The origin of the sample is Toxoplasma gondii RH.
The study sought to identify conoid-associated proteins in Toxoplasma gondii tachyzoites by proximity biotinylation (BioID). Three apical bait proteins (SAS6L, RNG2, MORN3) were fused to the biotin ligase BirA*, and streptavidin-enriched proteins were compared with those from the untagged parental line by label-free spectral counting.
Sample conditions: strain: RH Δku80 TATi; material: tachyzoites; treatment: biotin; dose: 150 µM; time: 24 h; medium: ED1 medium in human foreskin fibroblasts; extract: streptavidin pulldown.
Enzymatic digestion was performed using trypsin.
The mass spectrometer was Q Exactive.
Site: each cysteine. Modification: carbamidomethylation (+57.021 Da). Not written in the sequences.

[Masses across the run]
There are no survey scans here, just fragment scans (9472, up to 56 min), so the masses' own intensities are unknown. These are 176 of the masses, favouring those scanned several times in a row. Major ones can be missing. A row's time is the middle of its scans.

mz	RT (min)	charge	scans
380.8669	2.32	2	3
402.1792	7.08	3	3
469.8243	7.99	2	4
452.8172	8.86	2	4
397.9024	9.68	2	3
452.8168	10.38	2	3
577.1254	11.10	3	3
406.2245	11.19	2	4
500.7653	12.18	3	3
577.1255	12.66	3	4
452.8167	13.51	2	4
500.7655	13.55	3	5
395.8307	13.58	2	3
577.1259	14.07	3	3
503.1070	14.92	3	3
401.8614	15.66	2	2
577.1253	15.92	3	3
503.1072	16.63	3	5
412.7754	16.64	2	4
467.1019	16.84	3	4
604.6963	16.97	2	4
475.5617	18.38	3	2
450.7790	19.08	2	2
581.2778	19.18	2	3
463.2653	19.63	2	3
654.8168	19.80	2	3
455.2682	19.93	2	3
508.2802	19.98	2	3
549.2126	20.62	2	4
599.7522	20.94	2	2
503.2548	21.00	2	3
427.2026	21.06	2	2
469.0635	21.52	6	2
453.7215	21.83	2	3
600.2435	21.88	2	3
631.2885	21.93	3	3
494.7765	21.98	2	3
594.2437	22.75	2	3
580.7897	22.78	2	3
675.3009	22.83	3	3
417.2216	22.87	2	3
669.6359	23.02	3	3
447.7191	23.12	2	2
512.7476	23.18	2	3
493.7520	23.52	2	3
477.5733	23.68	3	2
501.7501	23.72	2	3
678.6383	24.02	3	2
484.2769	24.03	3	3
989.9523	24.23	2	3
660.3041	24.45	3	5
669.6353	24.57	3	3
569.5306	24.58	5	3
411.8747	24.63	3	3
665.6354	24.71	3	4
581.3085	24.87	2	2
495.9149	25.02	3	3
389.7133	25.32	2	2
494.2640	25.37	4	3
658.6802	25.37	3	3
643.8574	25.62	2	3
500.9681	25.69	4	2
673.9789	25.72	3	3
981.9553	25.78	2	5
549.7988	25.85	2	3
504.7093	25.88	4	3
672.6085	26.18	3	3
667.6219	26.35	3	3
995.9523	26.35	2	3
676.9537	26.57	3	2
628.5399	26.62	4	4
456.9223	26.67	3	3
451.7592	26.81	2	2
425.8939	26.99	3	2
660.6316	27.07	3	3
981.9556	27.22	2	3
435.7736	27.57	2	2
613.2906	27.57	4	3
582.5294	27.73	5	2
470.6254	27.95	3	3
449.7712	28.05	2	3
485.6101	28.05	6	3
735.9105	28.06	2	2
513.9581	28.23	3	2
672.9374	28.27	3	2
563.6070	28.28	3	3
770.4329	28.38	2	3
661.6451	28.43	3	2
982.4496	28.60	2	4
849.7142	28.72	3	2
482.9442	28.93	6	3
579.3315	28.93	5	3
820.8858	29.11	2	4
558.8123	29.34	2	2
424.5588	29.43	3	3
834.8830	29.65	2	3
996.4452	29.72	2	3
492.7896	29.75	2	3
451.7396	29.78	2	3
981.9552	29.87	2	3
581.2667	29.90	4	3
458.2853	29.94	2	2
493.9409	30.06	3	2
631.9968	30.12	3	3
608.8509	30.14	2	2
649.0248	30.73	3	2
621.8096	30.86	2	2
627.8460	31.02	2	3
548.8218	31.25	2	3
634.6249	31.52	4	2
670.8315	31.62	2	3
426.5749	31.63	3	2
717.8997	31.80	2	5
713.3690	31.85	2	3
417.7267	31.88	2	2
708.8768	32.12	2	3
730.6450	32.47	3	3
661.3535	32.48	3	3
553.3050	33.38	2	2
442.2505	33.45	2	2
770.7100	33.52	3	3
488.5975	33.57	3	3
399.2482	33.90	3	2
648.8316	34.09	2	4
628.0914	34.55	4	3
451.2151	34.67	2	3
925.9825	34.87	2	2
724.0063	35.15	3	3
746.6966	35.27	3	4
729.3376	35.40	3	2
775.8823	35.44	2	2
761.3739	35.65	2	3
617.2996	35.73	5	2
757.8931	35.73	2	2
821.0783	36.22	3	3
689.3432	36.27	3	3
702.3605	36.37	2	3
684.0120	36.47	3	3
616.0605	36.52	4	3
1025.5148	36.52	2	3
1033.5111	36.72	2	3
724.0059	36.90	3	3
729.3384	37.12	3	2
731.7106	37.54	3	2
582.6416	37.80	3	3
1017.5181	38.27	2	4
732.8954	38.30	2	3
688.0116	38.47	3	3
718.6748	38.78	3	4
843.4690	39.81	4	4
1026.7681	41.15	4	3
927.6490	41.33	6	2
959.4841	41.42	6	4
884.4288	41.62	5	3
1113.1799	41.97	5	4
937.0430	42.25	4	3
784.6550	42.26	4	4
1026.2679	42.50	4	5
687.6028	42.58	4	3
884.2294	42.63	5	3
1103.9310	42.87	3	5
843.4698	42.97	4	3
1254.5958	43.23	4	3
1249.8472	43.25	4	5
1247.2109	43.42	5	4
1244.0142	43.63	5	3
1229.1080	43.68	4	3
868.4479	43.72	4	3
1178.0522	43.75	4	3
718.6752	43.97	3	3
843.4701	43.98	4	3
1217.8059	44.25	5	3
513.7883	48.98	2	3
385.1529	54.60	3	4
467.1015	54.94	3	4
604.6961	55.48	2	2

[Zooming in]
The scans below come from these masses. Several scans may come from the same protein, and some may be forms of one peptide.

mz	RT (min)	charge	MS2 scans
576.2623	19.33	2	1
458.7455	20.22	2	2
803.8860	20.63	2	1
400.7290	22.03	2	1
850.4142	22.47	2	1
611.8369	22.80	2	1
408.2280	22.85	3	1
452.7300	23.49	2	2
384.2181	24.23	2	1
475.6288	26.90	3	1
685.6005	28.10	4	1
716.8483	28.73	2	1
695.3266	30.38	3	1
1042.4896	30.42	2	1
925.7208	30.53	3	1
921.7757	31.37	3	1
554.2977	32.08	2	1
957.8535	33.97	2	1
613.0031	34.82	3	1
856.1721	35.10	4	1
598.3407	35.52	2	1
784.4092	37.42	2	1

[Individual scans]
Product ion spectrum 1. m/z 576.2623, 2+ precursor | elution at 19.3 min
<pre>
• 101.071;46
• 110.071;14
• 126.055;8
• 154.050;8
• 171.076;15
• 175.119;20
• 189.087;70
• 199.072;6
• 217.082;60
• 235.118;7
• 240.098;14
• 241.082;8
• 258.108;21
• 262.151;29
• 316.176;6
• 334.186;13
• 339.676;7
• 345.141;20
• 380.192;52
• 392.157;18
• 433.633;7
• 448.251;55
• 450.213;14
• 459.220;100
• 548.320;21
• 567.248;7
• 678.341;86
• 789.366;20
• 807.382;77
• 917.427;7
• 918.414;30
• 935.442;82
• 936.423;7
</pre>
Matched peaks:
- 175.119: y1
- 262.151: y2
- 448.251: y4
- 678.341: y6
- 339.676: y6^2+
- 807.382: y7
- 935.442: y8
- 217.082: b2
- 345.141: b3
- 789.366: y7-18
- 917.427: y8-18
- 918.414: y8-17
- 459.220: y8-18^2+
- 199.072: b2-18
- 189.087: a2
- 240.098: int EQ-18
- 258.108: int EQ
- 101.071: Q immonium
Peptide: SEQETESVSR, 99%
From: Uncharacterized protein (TGVEG_266080, V4ZEB6)

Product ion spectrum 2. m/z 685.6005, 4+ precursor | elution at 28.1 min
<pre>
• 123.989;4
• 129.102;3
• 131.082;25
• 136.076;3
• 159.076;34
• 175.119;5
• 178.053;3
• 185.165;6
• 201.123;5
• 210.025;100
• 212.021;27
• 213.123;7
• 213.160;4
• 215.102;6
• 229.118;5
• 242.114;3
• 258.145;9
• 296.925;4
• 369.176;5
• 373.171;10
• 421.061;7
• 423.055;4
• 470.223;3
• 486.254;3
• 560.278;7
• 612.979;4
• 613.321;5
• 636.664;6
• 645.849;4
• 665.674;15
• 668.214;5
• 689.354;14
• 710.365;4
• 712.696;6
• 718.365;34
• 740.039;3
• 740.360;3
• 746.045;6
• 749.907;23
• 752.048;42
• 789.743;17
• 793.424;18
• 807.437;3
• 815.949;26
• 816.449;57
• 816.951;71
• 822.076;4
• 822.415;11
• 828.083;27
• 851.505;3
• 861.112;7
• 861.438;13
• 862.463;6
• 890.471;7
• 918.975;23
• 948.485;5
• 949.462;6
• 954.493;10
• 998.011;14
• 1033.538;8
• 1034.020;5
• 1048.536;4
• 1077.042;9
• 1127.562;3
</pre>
Matched peaks:
- 175.119: y1
- 851.505: y7
- 749.907: y13^2+
- 793.424: y14^2+
- 890.471: y16^2+
- 918.975: y17^2+
- 954.493: y18^2+
- 636.664: y18^3+
- 998.011: y19^2+
- 665.674: y19^3+
- 1033.538: y20^2+
- 689.354: y20^3+
- 1077.042: y21^2+
- 718.365: y21^3+
- 1127.562: y22^2+
- 752.048: y22^3+
- 789.743: y23^3+
- 828.083: y24^3+
- 861.112: y25^3+
- 159.076: b2
- 258.145: b3
- 373.171: b4
- 486.254: b5
- 131.082: a2
- 201.123: int DL-28
- 215.102: int VD
- 229.118: int DL
- 242.114: int PSG
- 136.076: Y immonium
Peptide: SAVDLTSASAGGHSPSGYSRPQQLPIR, 99%
From: Uncharacterized protein (BN1205_066670, V4ZF76)

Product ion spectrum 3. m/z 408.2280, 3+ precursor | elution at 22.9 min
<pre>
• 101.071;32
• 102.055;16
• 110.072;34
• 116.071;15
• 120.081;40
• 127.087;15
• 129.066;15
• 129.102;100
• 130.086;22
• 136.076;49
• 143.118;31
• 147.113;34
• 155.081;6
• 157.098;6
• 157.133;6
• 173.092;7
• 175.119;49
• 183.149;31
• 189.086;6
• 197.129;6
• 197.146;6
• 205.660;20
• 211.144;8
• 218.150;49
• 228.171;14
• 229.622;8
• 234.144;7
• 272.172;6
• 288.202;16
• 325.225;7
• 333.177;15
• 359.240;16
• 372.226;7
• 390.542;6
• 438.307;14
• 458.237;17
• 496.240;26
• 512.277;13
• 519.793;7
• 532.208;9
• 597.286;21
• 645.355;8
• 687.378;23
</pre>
Matched peaks:
- 147.113: y1
- 218.150: y2
- 333.177: y3
- 496.240: y4
- 597.286: y5
- 228.171: b2
- 325.225: b3
- 438.307: b4
- 129.102: y1-18
- 130.086: y1-17
- 211.144: b2-17
- 136.076: Y immonium
Peptide: KVPISTTYDAK, 99%
From: ER lumen protein-retaining receptor (BN1205_027580, B6KRG6)

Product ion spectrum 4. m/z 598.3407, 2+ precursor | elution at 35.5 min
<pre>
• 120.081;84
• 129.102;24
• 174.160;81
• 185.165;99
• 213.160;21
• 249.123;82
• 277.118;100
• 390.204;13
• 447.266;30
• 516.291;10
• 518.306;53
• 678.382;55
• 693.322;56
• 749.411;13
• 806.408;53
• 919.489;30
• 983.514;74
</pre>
Matched peaks:
- 678.382: y6
- 749.411: y7
- 983.514: y9
- 213.160: b2
- 447.266: b4
- 518.306: b5
- 129.102: y1-18
- 185.165: a2
- 120.081: F immonium
Peptide: VISFAPASYLK, 90%
From: Uncharacterized protein (BN1205_066670, V4ZF76)
Likely co-fragmented peptide: FEILGMTDAAK (2+, m/z 598.30): b2 277.118, b3 390.204, y7 693.322, y8 806.408, y9 919.489

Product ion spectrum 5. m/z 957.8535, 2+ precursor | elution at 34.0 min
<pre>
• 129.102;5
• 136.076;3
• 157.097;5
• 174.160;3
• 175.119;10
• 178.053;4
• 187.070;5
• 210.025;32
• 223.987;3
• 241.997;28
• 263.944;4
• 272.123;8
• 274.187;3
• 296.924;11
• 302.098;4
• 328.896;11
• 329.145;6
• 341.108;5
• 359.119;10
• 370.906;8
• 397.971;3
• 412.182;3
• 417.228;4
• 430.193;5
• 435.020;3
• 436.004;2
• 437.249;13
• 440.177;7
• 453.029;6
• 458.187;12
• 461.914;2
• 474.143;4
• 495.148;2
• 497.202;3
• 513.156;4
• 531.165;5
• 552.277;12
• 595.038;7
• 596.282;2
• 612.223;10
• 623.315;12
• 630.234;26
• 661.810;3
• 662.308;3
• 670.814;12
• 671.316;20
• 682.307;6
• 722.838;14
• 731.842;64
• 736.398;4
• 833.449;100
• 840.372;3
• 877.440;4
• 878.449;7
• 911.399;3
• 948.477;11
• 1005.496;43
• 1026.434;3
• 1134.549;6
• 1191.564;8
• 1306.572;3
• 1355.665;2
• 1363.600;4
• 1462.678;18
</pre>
Matched peaks: no assignments
Peptide: unassigned

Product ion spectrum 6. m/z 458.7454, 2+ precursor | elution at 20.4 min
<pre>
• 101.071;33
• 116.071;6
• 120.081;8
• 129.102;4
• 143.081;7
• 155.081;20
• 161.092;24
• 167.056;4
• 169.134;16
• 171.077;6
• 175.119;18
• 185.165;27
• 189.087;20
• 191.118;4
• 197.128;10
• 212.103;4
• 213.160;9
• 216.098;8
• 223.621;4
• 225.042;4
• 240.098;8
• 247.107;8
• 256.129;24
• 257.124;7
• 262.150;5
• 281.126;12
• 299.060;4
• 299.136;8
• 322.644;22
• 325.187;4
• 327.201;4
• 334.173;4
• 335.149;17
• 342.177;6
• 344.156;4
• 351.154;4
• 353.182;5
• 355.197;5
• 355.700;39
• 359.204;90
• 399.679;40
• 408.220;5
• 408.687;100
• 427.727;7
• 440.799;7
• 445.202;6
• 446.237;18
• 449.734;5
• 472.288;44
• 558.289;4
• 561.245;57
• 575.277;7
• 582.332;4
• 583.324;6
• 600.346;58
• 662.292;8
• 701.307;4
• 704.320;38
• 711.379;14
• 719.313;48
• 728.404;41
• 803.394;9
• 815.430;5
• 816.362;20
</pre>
Matched peaks:
- 175.119: y1
- 262.150: y2
- 359.204: y3
- 472.288: y4
- 600.346: y5
- 728.404: y6
- 815.430: y7
- 408.220: y7^2+
- 189.087: b2
- 445.202: b4
- 558.289: b5
- 342.177: y3-17
- 582.332: y5-18
- 583.324: y5-17
- 711.379: y6-17
- 355.700: y6-18^2+
- 171.077: b2-18
- 299.136: b3-18
- 161.092: a2
- 344.156: int SQQ
- 101.071: Q immonium
Peptide: TSQQLPSR, 99%
From: Uncharacterized protein (BN1205_066670, V4ZF76)

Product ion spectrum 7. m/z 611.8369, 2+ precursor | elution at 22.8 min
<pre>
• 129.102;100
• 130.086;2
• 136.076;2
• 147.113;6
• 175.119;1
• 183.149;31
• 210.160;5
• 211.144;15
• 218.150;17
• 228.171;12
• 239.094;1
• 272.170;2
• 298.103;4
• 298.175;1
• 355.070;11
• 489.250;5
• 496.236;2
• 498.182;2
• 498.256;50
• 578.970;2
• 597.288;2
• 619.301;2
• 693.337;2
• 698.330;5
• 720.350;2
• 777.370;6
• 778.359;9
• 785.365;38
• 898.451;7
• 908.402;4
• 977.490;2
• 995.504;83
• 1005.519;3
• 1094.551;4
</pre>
The same neutral mass as scan 3, at another charge and at about the same time. The peaks in common include scan 3's b2, y1, y2, y4 and y5.
Matched peaks:
- 147.113: y1
- 218.150: y2
- 496.236: y4
- 597.288: y5
- 698.330: y6
- 785.365: y7
- 898.451: y8
- 995.504: y9
- 498.256: y9^2+
- 228.171: b2
- 1005.519: b9
- 129.102: y1-18
- 130.086: y1-17
- 977.490: y9-18
- 489.250: y9-18^2+
- 210.160: b2-18
- 211.144: b2-17
- 298.175: int PIS
- 136.076: Y immonium
Peptide: KVPISTTYDAK, 99%
From: ER lumen protein-retaining receptor (BN1205_027580, B6KRG6)

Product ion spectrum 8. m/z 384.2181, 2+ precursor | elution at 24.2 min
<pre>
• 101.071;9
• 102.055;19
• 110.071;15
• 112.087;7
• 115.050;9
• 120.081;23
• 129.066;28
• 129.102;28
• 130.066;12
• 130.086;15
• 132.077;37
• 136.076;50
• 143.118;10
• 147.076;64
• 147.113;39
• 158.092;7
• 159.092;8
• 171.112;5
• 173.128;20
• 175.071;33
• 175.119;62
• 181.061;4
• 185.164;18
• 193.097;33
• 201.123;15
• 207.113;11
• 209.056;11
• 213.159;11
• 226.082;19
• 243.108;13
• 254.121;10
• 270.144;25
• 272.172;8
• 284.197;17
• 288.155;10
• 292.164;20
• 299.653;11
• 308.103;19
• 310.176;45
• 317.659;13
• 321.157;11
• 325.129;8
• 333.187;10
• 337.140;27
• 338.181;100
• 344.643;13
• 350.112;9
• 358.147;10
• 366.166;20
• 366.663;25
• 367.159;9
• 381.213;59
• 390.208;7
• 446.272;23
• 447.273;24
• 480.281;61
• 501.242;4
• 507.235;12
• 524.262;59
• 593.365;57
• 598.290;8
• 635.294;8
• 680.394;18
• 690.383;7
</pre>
Matched peaks:
- 147.113: y1
- 310.176: y2
- 381.213: y3
- 480.281: y4
- 593.365: y5
- 680.394: y6
- 175.071: b2
- 288.155: b3
- 129.102: y1-18
- 130.086: y1-17
- 292.164: y2-18
- 270.144: b3-18
- 147.076: a2
- 284.197: int LVA
- 136.076: Y immonium
Peptide: SSLVAYK, 99%
From: Uncharacterized protein (BN1205_066670, V4ZF76)

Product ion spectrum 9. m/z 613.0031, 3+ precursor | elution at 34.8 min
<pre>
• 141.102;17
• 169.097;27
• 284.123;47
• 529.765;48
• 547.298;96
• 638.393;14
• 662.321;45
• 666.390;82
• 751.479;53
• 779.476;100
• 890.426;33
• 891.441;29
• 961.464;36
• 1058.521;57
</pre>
Matched peaks:
- 547.298: y5
- 662.321: y6
- 890.426: y8
- 961.464: y9
- 1058.521: y10
- 529.765: y10^2+
- 666.390: b6
- 779.476: b7
- 638.393: a6
- 751.479: a7
- 141.102: int PA-28
- 169.097: int PA
- 284.123: int GEP
Peptide: LRGEPLLPADLDGPAFR, 90%
From: Eukaryotic translation initiation factor 3 subunit H (TGVEG_251500, B6KHR8)

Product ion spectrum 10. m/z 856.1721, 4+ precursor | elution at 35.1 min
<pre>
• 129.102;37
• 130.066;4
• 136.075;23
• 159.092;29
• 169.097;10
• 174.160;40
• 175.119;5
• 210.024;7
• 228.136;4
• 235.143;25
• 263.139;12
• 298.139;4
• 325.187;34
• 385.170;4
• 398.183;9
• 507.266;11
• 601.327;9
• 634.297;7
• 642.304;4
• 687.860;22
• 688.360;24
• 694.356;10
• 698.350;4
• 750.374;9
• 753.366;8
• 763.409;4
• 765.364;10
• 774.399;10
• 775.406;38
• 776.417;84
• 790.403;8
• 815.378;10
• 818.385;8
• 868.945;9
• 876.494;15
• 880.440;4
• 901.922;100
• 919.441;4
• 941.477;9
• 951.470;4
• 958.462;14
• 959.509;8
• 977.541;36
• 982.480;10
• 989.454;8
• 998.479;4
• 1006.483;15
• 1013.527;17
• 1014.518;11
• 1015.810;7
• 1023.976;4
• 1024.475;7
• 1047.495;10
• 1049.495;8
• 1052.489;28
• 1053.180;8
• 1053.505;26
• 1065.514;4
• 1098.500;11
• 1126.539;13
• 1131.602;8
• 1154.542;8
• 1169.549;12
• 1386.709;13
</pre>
Matched peaks:
- 175.119: y1
- 919.441: y8
- 1006.483: y9
- 1169.549: y10
- 753.366: y13^2+
- 901.922: y16^2+
- 958.462: y17^2+
- 1023.976: y18^2+
- 1052.489: y19^2+
- 815.378: y22^3+
- 763.409: b8
- 876.494: b9
- 977.541: b10
- 1131.602: b12
- 687.860: b14^2+
- 989.454: y9-17
- 129.102: a2
- 298.139: int PAE
- 398.183: int PGWG
- 642.304: int PGWGML
- 136.075: Y immonium
- 159.092: W immonium
- 688.360: b14^2+ 13C
- 1024.475: y18^2+ 13C
Peptide: GVVALAHDITPGWGMLPAEAQHYSATTSQQQR picked at isotope +1, 90%
From: Uncharacterized protein (BN1205_066670, V4ZF76)

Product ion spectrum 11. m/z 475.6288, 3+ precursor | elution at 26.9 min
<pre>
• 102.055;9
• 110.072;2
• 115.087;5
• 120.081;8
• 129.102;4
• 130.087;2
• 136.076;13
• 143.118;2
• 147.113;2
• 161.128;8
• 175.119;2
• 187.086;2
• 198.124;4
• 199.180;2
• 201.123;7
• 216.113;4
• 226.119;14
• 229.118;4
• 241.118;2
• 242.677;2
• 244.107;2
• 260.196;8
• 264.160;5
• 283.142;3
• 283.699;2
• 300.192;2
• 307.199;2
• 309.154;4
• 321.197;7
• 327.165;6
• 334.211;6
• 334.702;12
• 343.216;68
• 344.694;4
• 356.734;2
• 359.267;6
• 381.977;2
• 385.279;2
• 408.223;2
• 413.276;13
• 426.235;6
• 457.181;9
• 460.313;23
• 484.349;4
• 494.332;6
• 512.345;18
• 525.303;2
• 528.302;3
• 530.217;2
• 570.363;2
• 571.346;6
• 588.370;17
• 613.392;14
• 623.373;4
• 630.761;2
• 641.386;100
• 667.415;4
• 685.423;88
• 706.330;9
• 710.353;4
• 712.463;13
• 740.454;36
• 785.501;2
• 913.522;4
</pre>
Matched peaks: no assignments
Peptide: no confident match

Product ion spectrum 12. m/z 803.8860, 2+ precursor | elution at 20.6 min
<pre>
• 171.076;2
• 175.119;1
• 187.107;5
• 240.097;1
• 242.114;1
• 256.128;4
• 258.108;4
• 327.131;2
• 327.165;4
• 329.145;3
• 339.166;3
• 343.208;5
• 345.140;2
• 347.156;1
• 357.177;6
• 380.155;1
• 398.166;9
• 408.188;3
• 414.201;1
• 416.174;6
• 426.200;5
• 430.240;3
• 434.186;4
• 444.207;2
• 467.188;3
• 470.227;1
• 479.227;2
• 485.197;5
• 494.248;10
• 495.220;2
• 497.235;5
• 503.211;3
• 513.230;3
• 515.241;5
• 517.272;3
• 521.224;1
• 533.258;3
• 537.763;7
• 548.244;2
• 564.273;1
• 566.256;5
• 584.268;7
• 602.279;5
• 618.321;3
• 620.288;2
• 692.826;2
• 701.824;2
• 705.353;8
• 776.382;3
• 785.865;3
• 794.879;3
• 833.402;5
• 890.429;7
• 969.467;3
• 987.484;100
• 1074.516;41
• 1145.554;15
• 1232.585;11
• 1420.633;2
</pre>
Matched peaks:
- 175.119: y1
- 343.208: y3
- 430.240: y4
- 517.272: y5
- 618.321: y6
- 705.353: y7
- 776.382: y8
- 890.429: y10
- 987.484: y11
- 494.248: y11^2+
- 1074.516: y12
- 537.763: y12^2+
- 1145.554: y13
- 1232.585: y14
- 187.107: b2
- 533.258: b6
- 620.288: b7
- 969.467: y11-18
- 564.273: y13-18^2+
- 701.824: y16-18^2+
- 256.128: b3-18
- 357.177: b4-18
- 444.207: b5-18
- 515.241: b6-18
- 602.279: b7-18
- 794.879: precursor-18^2+
- 242.114: int SPG
- 347.156: int STSA
Peptide: VSSTSASPGGASTSSPAR, 99%
From: Uncharacterized protein (BN1205_066670, V4ZF76)

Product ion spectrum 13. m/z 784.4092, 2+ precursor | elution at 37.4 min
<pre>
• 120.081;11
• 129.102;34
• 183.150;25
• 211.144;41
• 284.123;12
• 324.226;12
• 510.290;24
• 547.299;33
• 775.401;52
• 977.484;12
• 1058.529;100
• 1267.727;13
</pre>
Against scan 9, the neutral mass is about 269.18 Da lighter. Shared peaks include that scan's y5 and y10. Shifted by that mass: scan 9's b7 to 510.290 (b5 here).
Matched peaks:
- 547.299: y5
- 775.401: y7
- 1058.529: y10
- 284.123: b3
- 510.290: b5
- 183.150: int PL-28
- 211.144: int PL
- 324.226: int PLL
- 120.081: F immonium
Peptide: GEPLLPADLDGPAFR, 90%
From: Eukaryotic translation initiation factor 3 subunit H (TGVEG_251500, B6KHR8)

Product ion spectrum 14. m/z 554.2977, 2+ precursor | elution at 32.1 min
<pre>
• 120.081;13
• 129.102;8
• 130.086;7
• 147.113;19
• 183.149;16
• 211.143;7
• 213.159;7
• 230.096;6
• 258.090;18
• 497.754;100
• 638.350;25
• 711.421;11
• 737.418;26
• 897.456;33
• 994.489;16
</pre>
Matched peaks:
- 147.113: y1
- 638.350: y6
- 737.418: y7
- 897.456: y8
- 497.754: y9^2+
- 211.143: b2
- 129.102: y1-18
- 130.086: y1-17
- 183.149: a2
- 230.096: int PC-28
- 258.090: int PC
- 120.081: F immonium
Peptide: LPCVSSFAVK, 99%
From: Uncharacterized protein (BN1205_066670, V4ZF76)

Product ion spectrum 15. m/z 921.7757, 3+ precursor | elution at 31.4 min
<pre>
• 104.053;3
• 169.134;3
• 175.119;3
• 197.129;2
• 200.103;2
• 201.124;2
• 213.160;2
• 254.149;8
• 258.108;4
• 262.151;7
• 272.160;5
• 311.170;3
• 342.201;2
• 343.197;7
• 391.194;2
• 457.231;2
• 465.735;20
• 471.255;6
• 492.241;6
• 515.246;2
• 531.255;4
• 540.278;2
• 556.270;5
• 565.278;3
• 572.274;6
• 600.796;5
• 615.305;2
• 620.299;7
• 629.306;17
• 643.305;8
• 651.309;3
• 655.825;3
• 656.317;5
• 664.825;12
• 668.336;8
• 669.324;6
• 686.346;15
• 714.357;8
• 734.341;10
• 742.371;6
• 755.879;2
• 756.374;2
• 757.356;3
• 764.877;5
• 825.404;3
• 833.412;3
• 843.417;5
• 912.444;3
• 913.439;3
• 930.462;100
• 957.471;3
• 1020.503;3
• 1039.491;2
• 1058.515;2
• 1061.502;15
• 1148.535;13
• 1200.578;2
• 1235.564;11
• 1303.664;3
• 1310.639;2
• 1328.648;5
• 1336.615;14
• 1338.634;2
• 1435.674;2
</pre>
Matched peaks:
- 175.119: y1
- 262.151: y2
- 391.194: y3
- 492.241: y4
- 620.299: y5
- 734.341: y6
- 833.412: y7
- 930.462: y8
- 465.735: y8^2+
- 1061.502: y9
- 531.255: y9^2+
- 1148.535: y10
- 1235.564: y11
- 1336.615: y12
- 1435.674: y13
- 1039.491: y21^2+
- 272.160: b3
- 343.197: b4
- 471.255: b5
- 686.346: b7
- 1058.515: b11
- 1200.578: b13
- 1328.648: b15
- 912.444: y8-18
- 913.439: y8-17
- 254.149: b3-18
- 668.336: b7-18
- 669.324: b7-17
- 1310.639: b15-18
- 169.134: int PV-28
- 197.129: int PV
- 200.103: int AQ
- 201.124: int SL
- 311.170: int PVN
- 515.246: int PTSSAA
- 540.278: int PVNQT
- 104.053: M immonium
Peptide: ASLAQTNPTSSAAGAVTSSMPVNQTESR, 99%
From: Uncharacterized protein (BN1205_066670, V4ZF76)

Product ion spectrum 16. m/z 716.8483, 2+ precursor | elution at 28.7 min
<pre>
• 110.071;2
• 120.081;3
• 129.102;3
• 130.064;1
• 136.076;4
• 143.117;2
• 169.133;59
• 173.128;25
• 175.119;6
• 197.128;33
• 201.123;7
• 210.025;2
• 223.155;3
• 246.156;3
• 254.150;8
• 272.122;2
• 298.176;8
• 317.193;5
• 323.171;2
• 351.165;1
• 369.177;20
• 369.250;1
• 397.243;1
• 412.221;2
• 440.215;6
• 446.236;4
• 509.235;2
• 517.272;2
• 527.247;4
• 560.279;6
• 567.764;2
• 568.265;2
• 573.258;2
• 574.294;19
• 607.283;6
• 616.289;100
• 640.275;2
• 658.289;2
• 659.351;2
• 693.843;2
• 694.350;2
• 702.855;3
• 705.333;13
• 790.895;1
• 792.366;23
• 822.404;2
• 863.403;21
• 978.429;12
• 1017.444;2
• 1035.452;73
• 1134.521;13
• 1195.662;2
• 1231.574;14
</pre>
Matched peaks:
- 175.119: y1
- 246.156: y2
- 317.193: y3
- 446.236: y4
- 517.272: y5
- 574.294: y6
- 705.333: y7
- 792.366: y8
- 863.403: y9
- 978.429: y10
- 1035.452: y11
- 1134.521: y12
- 567.764: y12^2+
- 1231.574: y13
- 616.289: y13^2+
- 201.123: b2
- 298.176: b3
- 397.243: b4
- 1017.444: y11-18
- 607.283: y13-18^2+
- 173.128: a2
- 369.250: a4
- 169.133: int PV-28
- 197.128: int PV
- 254.150: int PVG
- 272.122: int VGD
- 369.177: int PVGD
- 440.215: int PVGDA
- 527.247: int PVGDAS
- 568.265: y12^2+ 13C
Peptide: SLPVGDASMGAEAAR picked at isotope +1, 99%
From: Uncharacterized protein (BN1205_066670, V4ZF76)

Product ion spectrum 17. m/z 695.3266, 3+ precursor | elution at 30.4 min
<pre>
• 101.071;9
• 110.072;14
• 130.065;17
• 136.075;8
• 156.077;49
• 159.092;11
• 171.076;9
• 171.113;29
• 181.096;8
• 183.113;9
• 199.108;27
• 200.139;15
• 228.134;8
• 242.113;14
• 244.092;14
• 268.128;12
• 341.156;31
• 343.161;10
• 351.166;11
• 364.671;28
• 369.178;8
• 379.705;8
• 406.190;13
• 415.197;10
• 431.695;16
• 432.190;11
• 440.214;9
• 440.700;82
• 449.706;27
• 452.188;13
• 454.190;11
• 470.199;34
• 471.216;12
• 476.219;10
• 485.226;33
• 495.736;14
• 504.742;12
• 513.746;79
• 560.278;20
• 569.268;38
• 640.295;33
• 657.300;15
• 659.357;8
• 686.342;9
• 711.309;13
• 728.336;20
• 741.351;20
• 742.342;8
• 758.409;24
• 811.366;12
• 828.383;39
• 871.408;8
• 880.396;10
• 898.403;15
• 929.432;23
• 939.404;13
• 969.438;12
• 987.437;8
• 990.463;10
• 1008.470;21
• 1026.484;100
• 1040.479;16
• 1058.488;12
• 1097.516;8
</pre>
Matched peaks:
- 156.077: y1
- 341.156: y3
- 470.199: y4
- 569.268: y5
- 741.351: y7
- 828.383: y8
- 929.432: y9
- 1026.484: y10
- 513.746: y10^2+
- 1097.516: y11
- 871.408: y17^2+
- 228.134: b2
- 343.161: b3
- 471.216: b4
- 657.300: b5
- 728.336: b6
- 1058.488: b10
- 452.188: y4-18
- 1008.470: y10-18
- 504.742: y10-18^2+
- 454.190: b4-17
- 711.309: b6-17
- 811.366: b7-18
- 898.403: b8-18
- 969.438: b9-18
- 1040.479: b10-18
- 101.071: a1
- 200.139: a2
- 171.113: int AV
- 181.096: int PT-18
- 199.108: int PT
- 244.092: int DQ
- 110.072: H immonium
- 159.092: W immonium
Peptide: QVDQWATSAAPTSTAVEGQH, 99%
From: Uncharacterized protein (BN1205_019395, A0A0F7V1V1)

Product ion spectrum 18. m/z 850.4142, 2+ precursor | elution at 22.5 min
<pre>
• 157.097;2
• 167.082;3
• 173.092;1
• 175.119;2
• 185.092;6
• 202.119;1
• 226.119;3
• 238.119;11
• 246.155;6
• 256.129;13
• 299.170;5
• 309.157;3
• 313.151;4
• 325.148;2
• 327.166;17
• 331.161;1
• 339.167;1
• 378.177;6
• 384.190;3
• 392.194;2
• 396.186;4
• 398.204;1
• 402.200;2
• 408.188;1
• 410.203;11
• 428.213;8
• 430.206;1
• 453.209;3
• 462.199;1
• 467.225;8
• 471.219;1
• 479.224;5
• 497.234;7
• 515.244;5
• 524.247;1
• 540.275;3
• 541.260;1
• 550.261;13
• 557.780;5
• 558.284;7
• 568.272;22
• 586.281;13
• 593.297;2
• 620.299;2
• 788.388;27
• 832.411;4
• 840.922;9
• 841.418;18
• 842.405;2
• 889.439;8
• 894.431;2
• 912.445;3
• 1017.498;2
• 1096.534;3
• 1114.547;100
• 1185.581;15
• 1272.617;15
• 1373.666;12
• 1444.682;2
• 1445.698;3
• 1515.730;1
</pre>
Matched peaks: no assignments
Peptide: no confident match

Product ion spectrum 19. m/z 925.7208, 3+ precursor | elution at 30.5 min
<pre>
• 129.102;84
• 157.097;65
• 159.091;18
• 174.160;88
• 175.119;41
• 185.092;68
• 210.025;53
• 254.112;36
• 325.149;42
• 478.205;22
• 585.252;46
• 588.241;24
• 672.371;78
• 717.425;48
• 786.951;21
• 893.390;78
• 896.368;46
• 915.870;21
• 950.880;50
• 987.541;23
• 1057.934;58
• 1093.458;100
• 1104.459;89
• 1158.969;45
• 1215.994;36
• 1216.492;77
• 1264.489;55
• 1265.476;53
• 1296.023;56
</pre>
Matched peaks:
- 893.390: y7
- 950.880: y15^2+
- 1057.934: y17^2+
- 1093.458: y18^2+
- 1158.969: y19^2+
- 1215.994: y20^2+
- 185.092: b2
- 588.241: b6
- 1104.459: b11
- 129.102: y1-18
- 254.112: b3-18
- 325.149: b4-18
- 157.097: a2
- 159.091: W immonium
- 1216.492: y20^2+ 13C
Peptide: SPSANMADVACSSWQCKPLSCCEK picked at isotope +2, 90%
From: Uncharacterized protein (BN1205_066670, V4ZF76)

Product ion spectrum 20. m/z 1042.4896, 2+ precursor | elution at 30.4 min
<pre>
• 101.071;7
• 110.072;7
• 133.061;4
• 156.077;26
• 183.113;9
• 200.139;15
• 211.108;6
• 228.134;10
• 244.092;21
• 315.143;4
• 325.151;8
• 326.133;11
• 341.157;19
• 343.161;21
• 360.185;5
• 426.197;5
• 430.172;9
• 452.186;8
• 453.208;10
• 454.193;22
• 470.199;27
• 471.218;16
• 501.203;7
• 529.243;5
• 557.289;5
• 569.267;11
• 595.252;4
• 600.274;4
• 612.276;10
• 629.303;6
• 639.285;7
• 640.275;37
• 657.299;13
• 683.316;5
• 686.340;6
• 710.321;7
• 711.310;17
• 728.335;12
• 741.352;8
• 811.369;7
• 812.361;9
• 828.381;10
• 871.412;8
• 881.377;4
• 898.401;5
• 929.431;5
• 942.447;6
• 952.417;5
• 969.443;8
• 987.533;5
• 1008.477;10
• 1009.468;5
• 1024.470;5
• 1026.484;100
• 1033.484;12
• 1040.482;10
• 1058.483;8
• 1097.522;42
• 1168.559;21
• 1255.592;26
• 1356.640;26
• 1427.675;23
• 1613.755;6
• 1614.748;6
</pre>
Same neutral mass as scan 17, at another charge and at about the same time. The peaks in common include that scan's y4, y5, y7, y8, y9, y10, y11 and y17^2+.
Matched peaks:
- 156.077: y1
- 341.157: y3
- 470.199: y4
- 569.267: y5
- 741.352: y7
- 828.381: y8
- 929.431: y9
- 1026.484: y10
- 1097.522: y11
- 1168.559: y12
- 1255.592: y13
- 1356.640: y14
- 1427.675: y15
- 1613.755: y16
- 871.412: y17^2+
- 228.134: b2
- 343.161: b3
- 471.218: b4
- 657.299: b5
- 728.335: b6
- 1058.483: b10
- 452.186: y4-18
- 1008.477: y10-18
- 211.108: b2-17
- 325.151: b3-18
- 326.133: b3-17
- 453.208: b4-18
- 454.193: b4-17
- 639.285: b5-18
- 640.275: b5-17
- 710.321: b6-18
- 711.310: b6-17
- 811.369: b7-18
- 812.361: b7-17
- 898.401: b8-18
- 969.443: b9-18
- 1040.482: b10-18
- 101.071: a1
- 200.139: a2
- 629.303: a5
- 1033.484: precursor-18^2+
- 244.092: int DQ
- 315.143: int QW
- 430.172: int DQW
- 529.243: int VDQW
- 557.289: int PTSTAV
- 110.072: H immonium
- 1614.748: y16 13C
Peptide: QVDQWATSAAPTSTAVEGQH, 99%
From: Uncharacterized protein (BN1205_019395, A0A0F7V1V1)

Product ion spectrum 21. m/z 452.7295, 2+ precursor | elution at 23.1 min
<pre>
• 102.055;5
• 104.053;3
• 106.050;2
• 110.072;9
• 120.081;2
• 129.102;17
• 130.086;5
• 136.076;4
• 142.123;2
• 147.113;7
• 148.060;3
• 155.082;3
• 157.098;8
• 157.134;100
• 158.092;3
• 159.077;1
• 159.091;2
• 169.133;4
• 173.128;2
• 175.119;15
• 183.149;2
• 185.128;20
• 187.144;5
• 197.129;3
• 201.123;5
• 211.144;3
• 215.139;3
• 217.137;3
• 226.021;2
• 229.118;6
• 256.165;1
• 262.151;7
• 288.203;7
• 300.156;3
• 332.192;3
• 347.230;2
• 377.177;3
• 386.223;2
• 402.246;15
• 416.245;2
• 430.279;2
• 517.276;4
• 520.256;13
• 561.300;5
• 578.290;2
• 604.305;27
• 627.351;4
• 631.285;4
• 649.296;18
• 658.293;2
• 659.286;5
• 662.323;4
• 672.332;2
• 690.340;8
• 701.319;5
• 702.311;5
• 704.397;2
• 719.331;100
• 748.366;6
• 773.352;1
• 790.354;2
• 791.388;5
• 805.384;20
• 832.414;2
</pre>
Matched peaks:
- 147.113: y1
- 332.192: y3
- 520.256: y5
- 649.296: y6
- 748.366: y7
- 805.384: y8
- 157.098: b2
- 256.165: b3
- 130.086: y1-17
- 201.123: y2-17
- 631.285: y6-18
- 129.102: a2
- 102.055: E immonium
- 104.053: M immonium
Peptide: VGVEGMNAK, 95%
From: Putative U5 snRNP-associated subunit (BN1205_044160, V5BCT2)

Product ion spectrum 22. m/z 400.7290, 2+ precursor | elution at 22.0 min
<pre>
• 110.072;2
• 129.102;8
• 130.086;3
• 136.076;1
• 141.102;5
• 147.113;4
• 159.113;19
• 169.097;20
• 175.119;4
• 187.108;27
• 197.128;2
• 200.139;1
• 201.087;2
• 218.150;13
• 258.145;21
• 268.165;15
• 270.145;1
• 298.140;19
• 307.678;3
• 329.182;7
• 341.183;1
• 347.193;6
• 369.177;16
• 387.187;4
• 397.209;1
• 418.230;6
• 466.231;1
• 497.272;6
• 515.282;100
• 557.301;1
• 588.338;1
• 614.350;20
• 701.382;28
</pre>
Matched peaks:
- 147.113: y1
- 218.150: y2
- 347.193: y3
- 418.230: y4
- 515.282: y5
- 258.145: y5^2+
- 614.350: y6
- 307.678: y6^2+
- 701.382: y7
- 187.108: b2
- 129.102: y1-18
- 130.086: y1-17
- 200.139: y2-18
- 329.182: y3-18
- 497.272: y5-18
- 169.097: b2-18
- 268.165: b3-18
- 159.113: a2
- 197.128: int VP
- 201.087: int AE
- 298.140: int PAE
- 369.177: int PAEA
- 397.209: int VPAE
Peptide: VSVPAEAK, 99%
From: Uncharacterized protein (BN1205_066670, V4ZF76)

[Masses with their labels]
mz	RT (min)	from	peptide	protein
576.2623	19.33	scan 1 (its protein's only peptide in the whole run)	SEQETESVSR	Uncharacterized protein (V4ZEB6) (rests on one peptide)
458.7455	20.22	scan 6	TSQQLPSR	Uncharacterized protein (V4ZF76)
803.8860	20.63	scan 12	VSSTSASPGGASTSSPAR	Uncharacterized protein (V4ZF76)
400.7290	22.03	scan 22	VSVPAEAK	Uncharacterized protein (V4ZF76)
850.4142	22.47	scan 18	not assigned	-
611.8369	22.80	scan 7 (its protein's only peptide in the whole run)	KVPISTTYDAK	ER lumen protein-retaining receptor (B6KRG6) (rests on one peptide)
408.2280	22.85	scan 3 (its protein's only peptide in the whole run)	KVPISTTYDAK	ER lumen protein-retaining receptor (B6KRG6) (rests on one peptide)
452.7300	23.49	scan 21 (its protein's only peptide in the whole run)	VGVEGMNAK	Putative U5 snRNP-associated subunit (V5BCT2) (rests on one peptide)
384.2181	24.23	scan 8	SSLVAYK	Uncharacterized protein (V4ZF76)
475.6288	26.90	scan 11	not assigned	-
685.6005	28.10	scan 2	SAVDLTSASAGGHSPSGYSRPQQLPIR	Uncharacterized protein (V4ZF76)
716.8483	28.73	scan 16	SLPVGDASMGAEAAR picked at isotope +1	Uncharacterized protein (V4ZF76)
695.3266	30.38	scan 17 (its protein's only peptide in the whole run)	QVDQWATSAAPTSTAVEGQH	Uncharacterized protein (A0A0F7V1V1) (rests on one peptide)
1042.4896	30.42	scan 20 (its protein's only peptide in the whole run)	QVDQWATSAAPTSTAVEGQH	Uncharacterized protein (A0A0F7V1V1) (rests on one peptide)
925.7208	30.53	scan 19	SPSANMADVACSSWQCKPLSCCEK picked at isotope +2	Uncharacterized protein (V4ZF76)
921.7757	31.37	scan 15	ASLAQTNPTSSAAGAVTSSMPVNQTESR	Uncharacterized protein (V4ZF76)
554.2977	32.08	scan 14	LPCVSSFAVK	Uncharacterized protein (V4ZF76)
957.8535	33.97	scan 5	not assigned	-
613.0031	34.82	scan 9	LRGEPLLPADLDGPAFR	Eukaryotic translation initiation factor 3 subunit H (B6KHR8)
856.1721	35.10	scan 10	GVVALAHDITPGWGMLPAEAQHYSATTSQQQR picked at isotope +1	Uncharacterized protein (V4ZF76)
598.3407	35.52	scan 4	VISFAPASYLK	Uncharacterized protein (V4ZF76)
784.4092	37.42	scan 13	GEPLLPADLDGPAFR	Eukaryotic translation initiation factor 3 subunit H (B6KHR8)

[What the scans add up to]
- Scans 2, 4, 6, 8, 10, 12, 14, 15, 16, 19 and 22: 11 peptides of Uncharacterized protein (BN1205_066670, V4ZF76). These scans cover residues 129-155, 286-300, 360-391, 545-551, 774-801, 811-818, 823-830, 849-877, 924-947 and 1315-1324 of its 1816 residues.
- Scans 9 and 13: 2 peptides of Eukaryotic translation initiation factor 3 subunit H (TGVEG_251500, B6KHR8). These scans cover residues 520-536 of its 600 residues.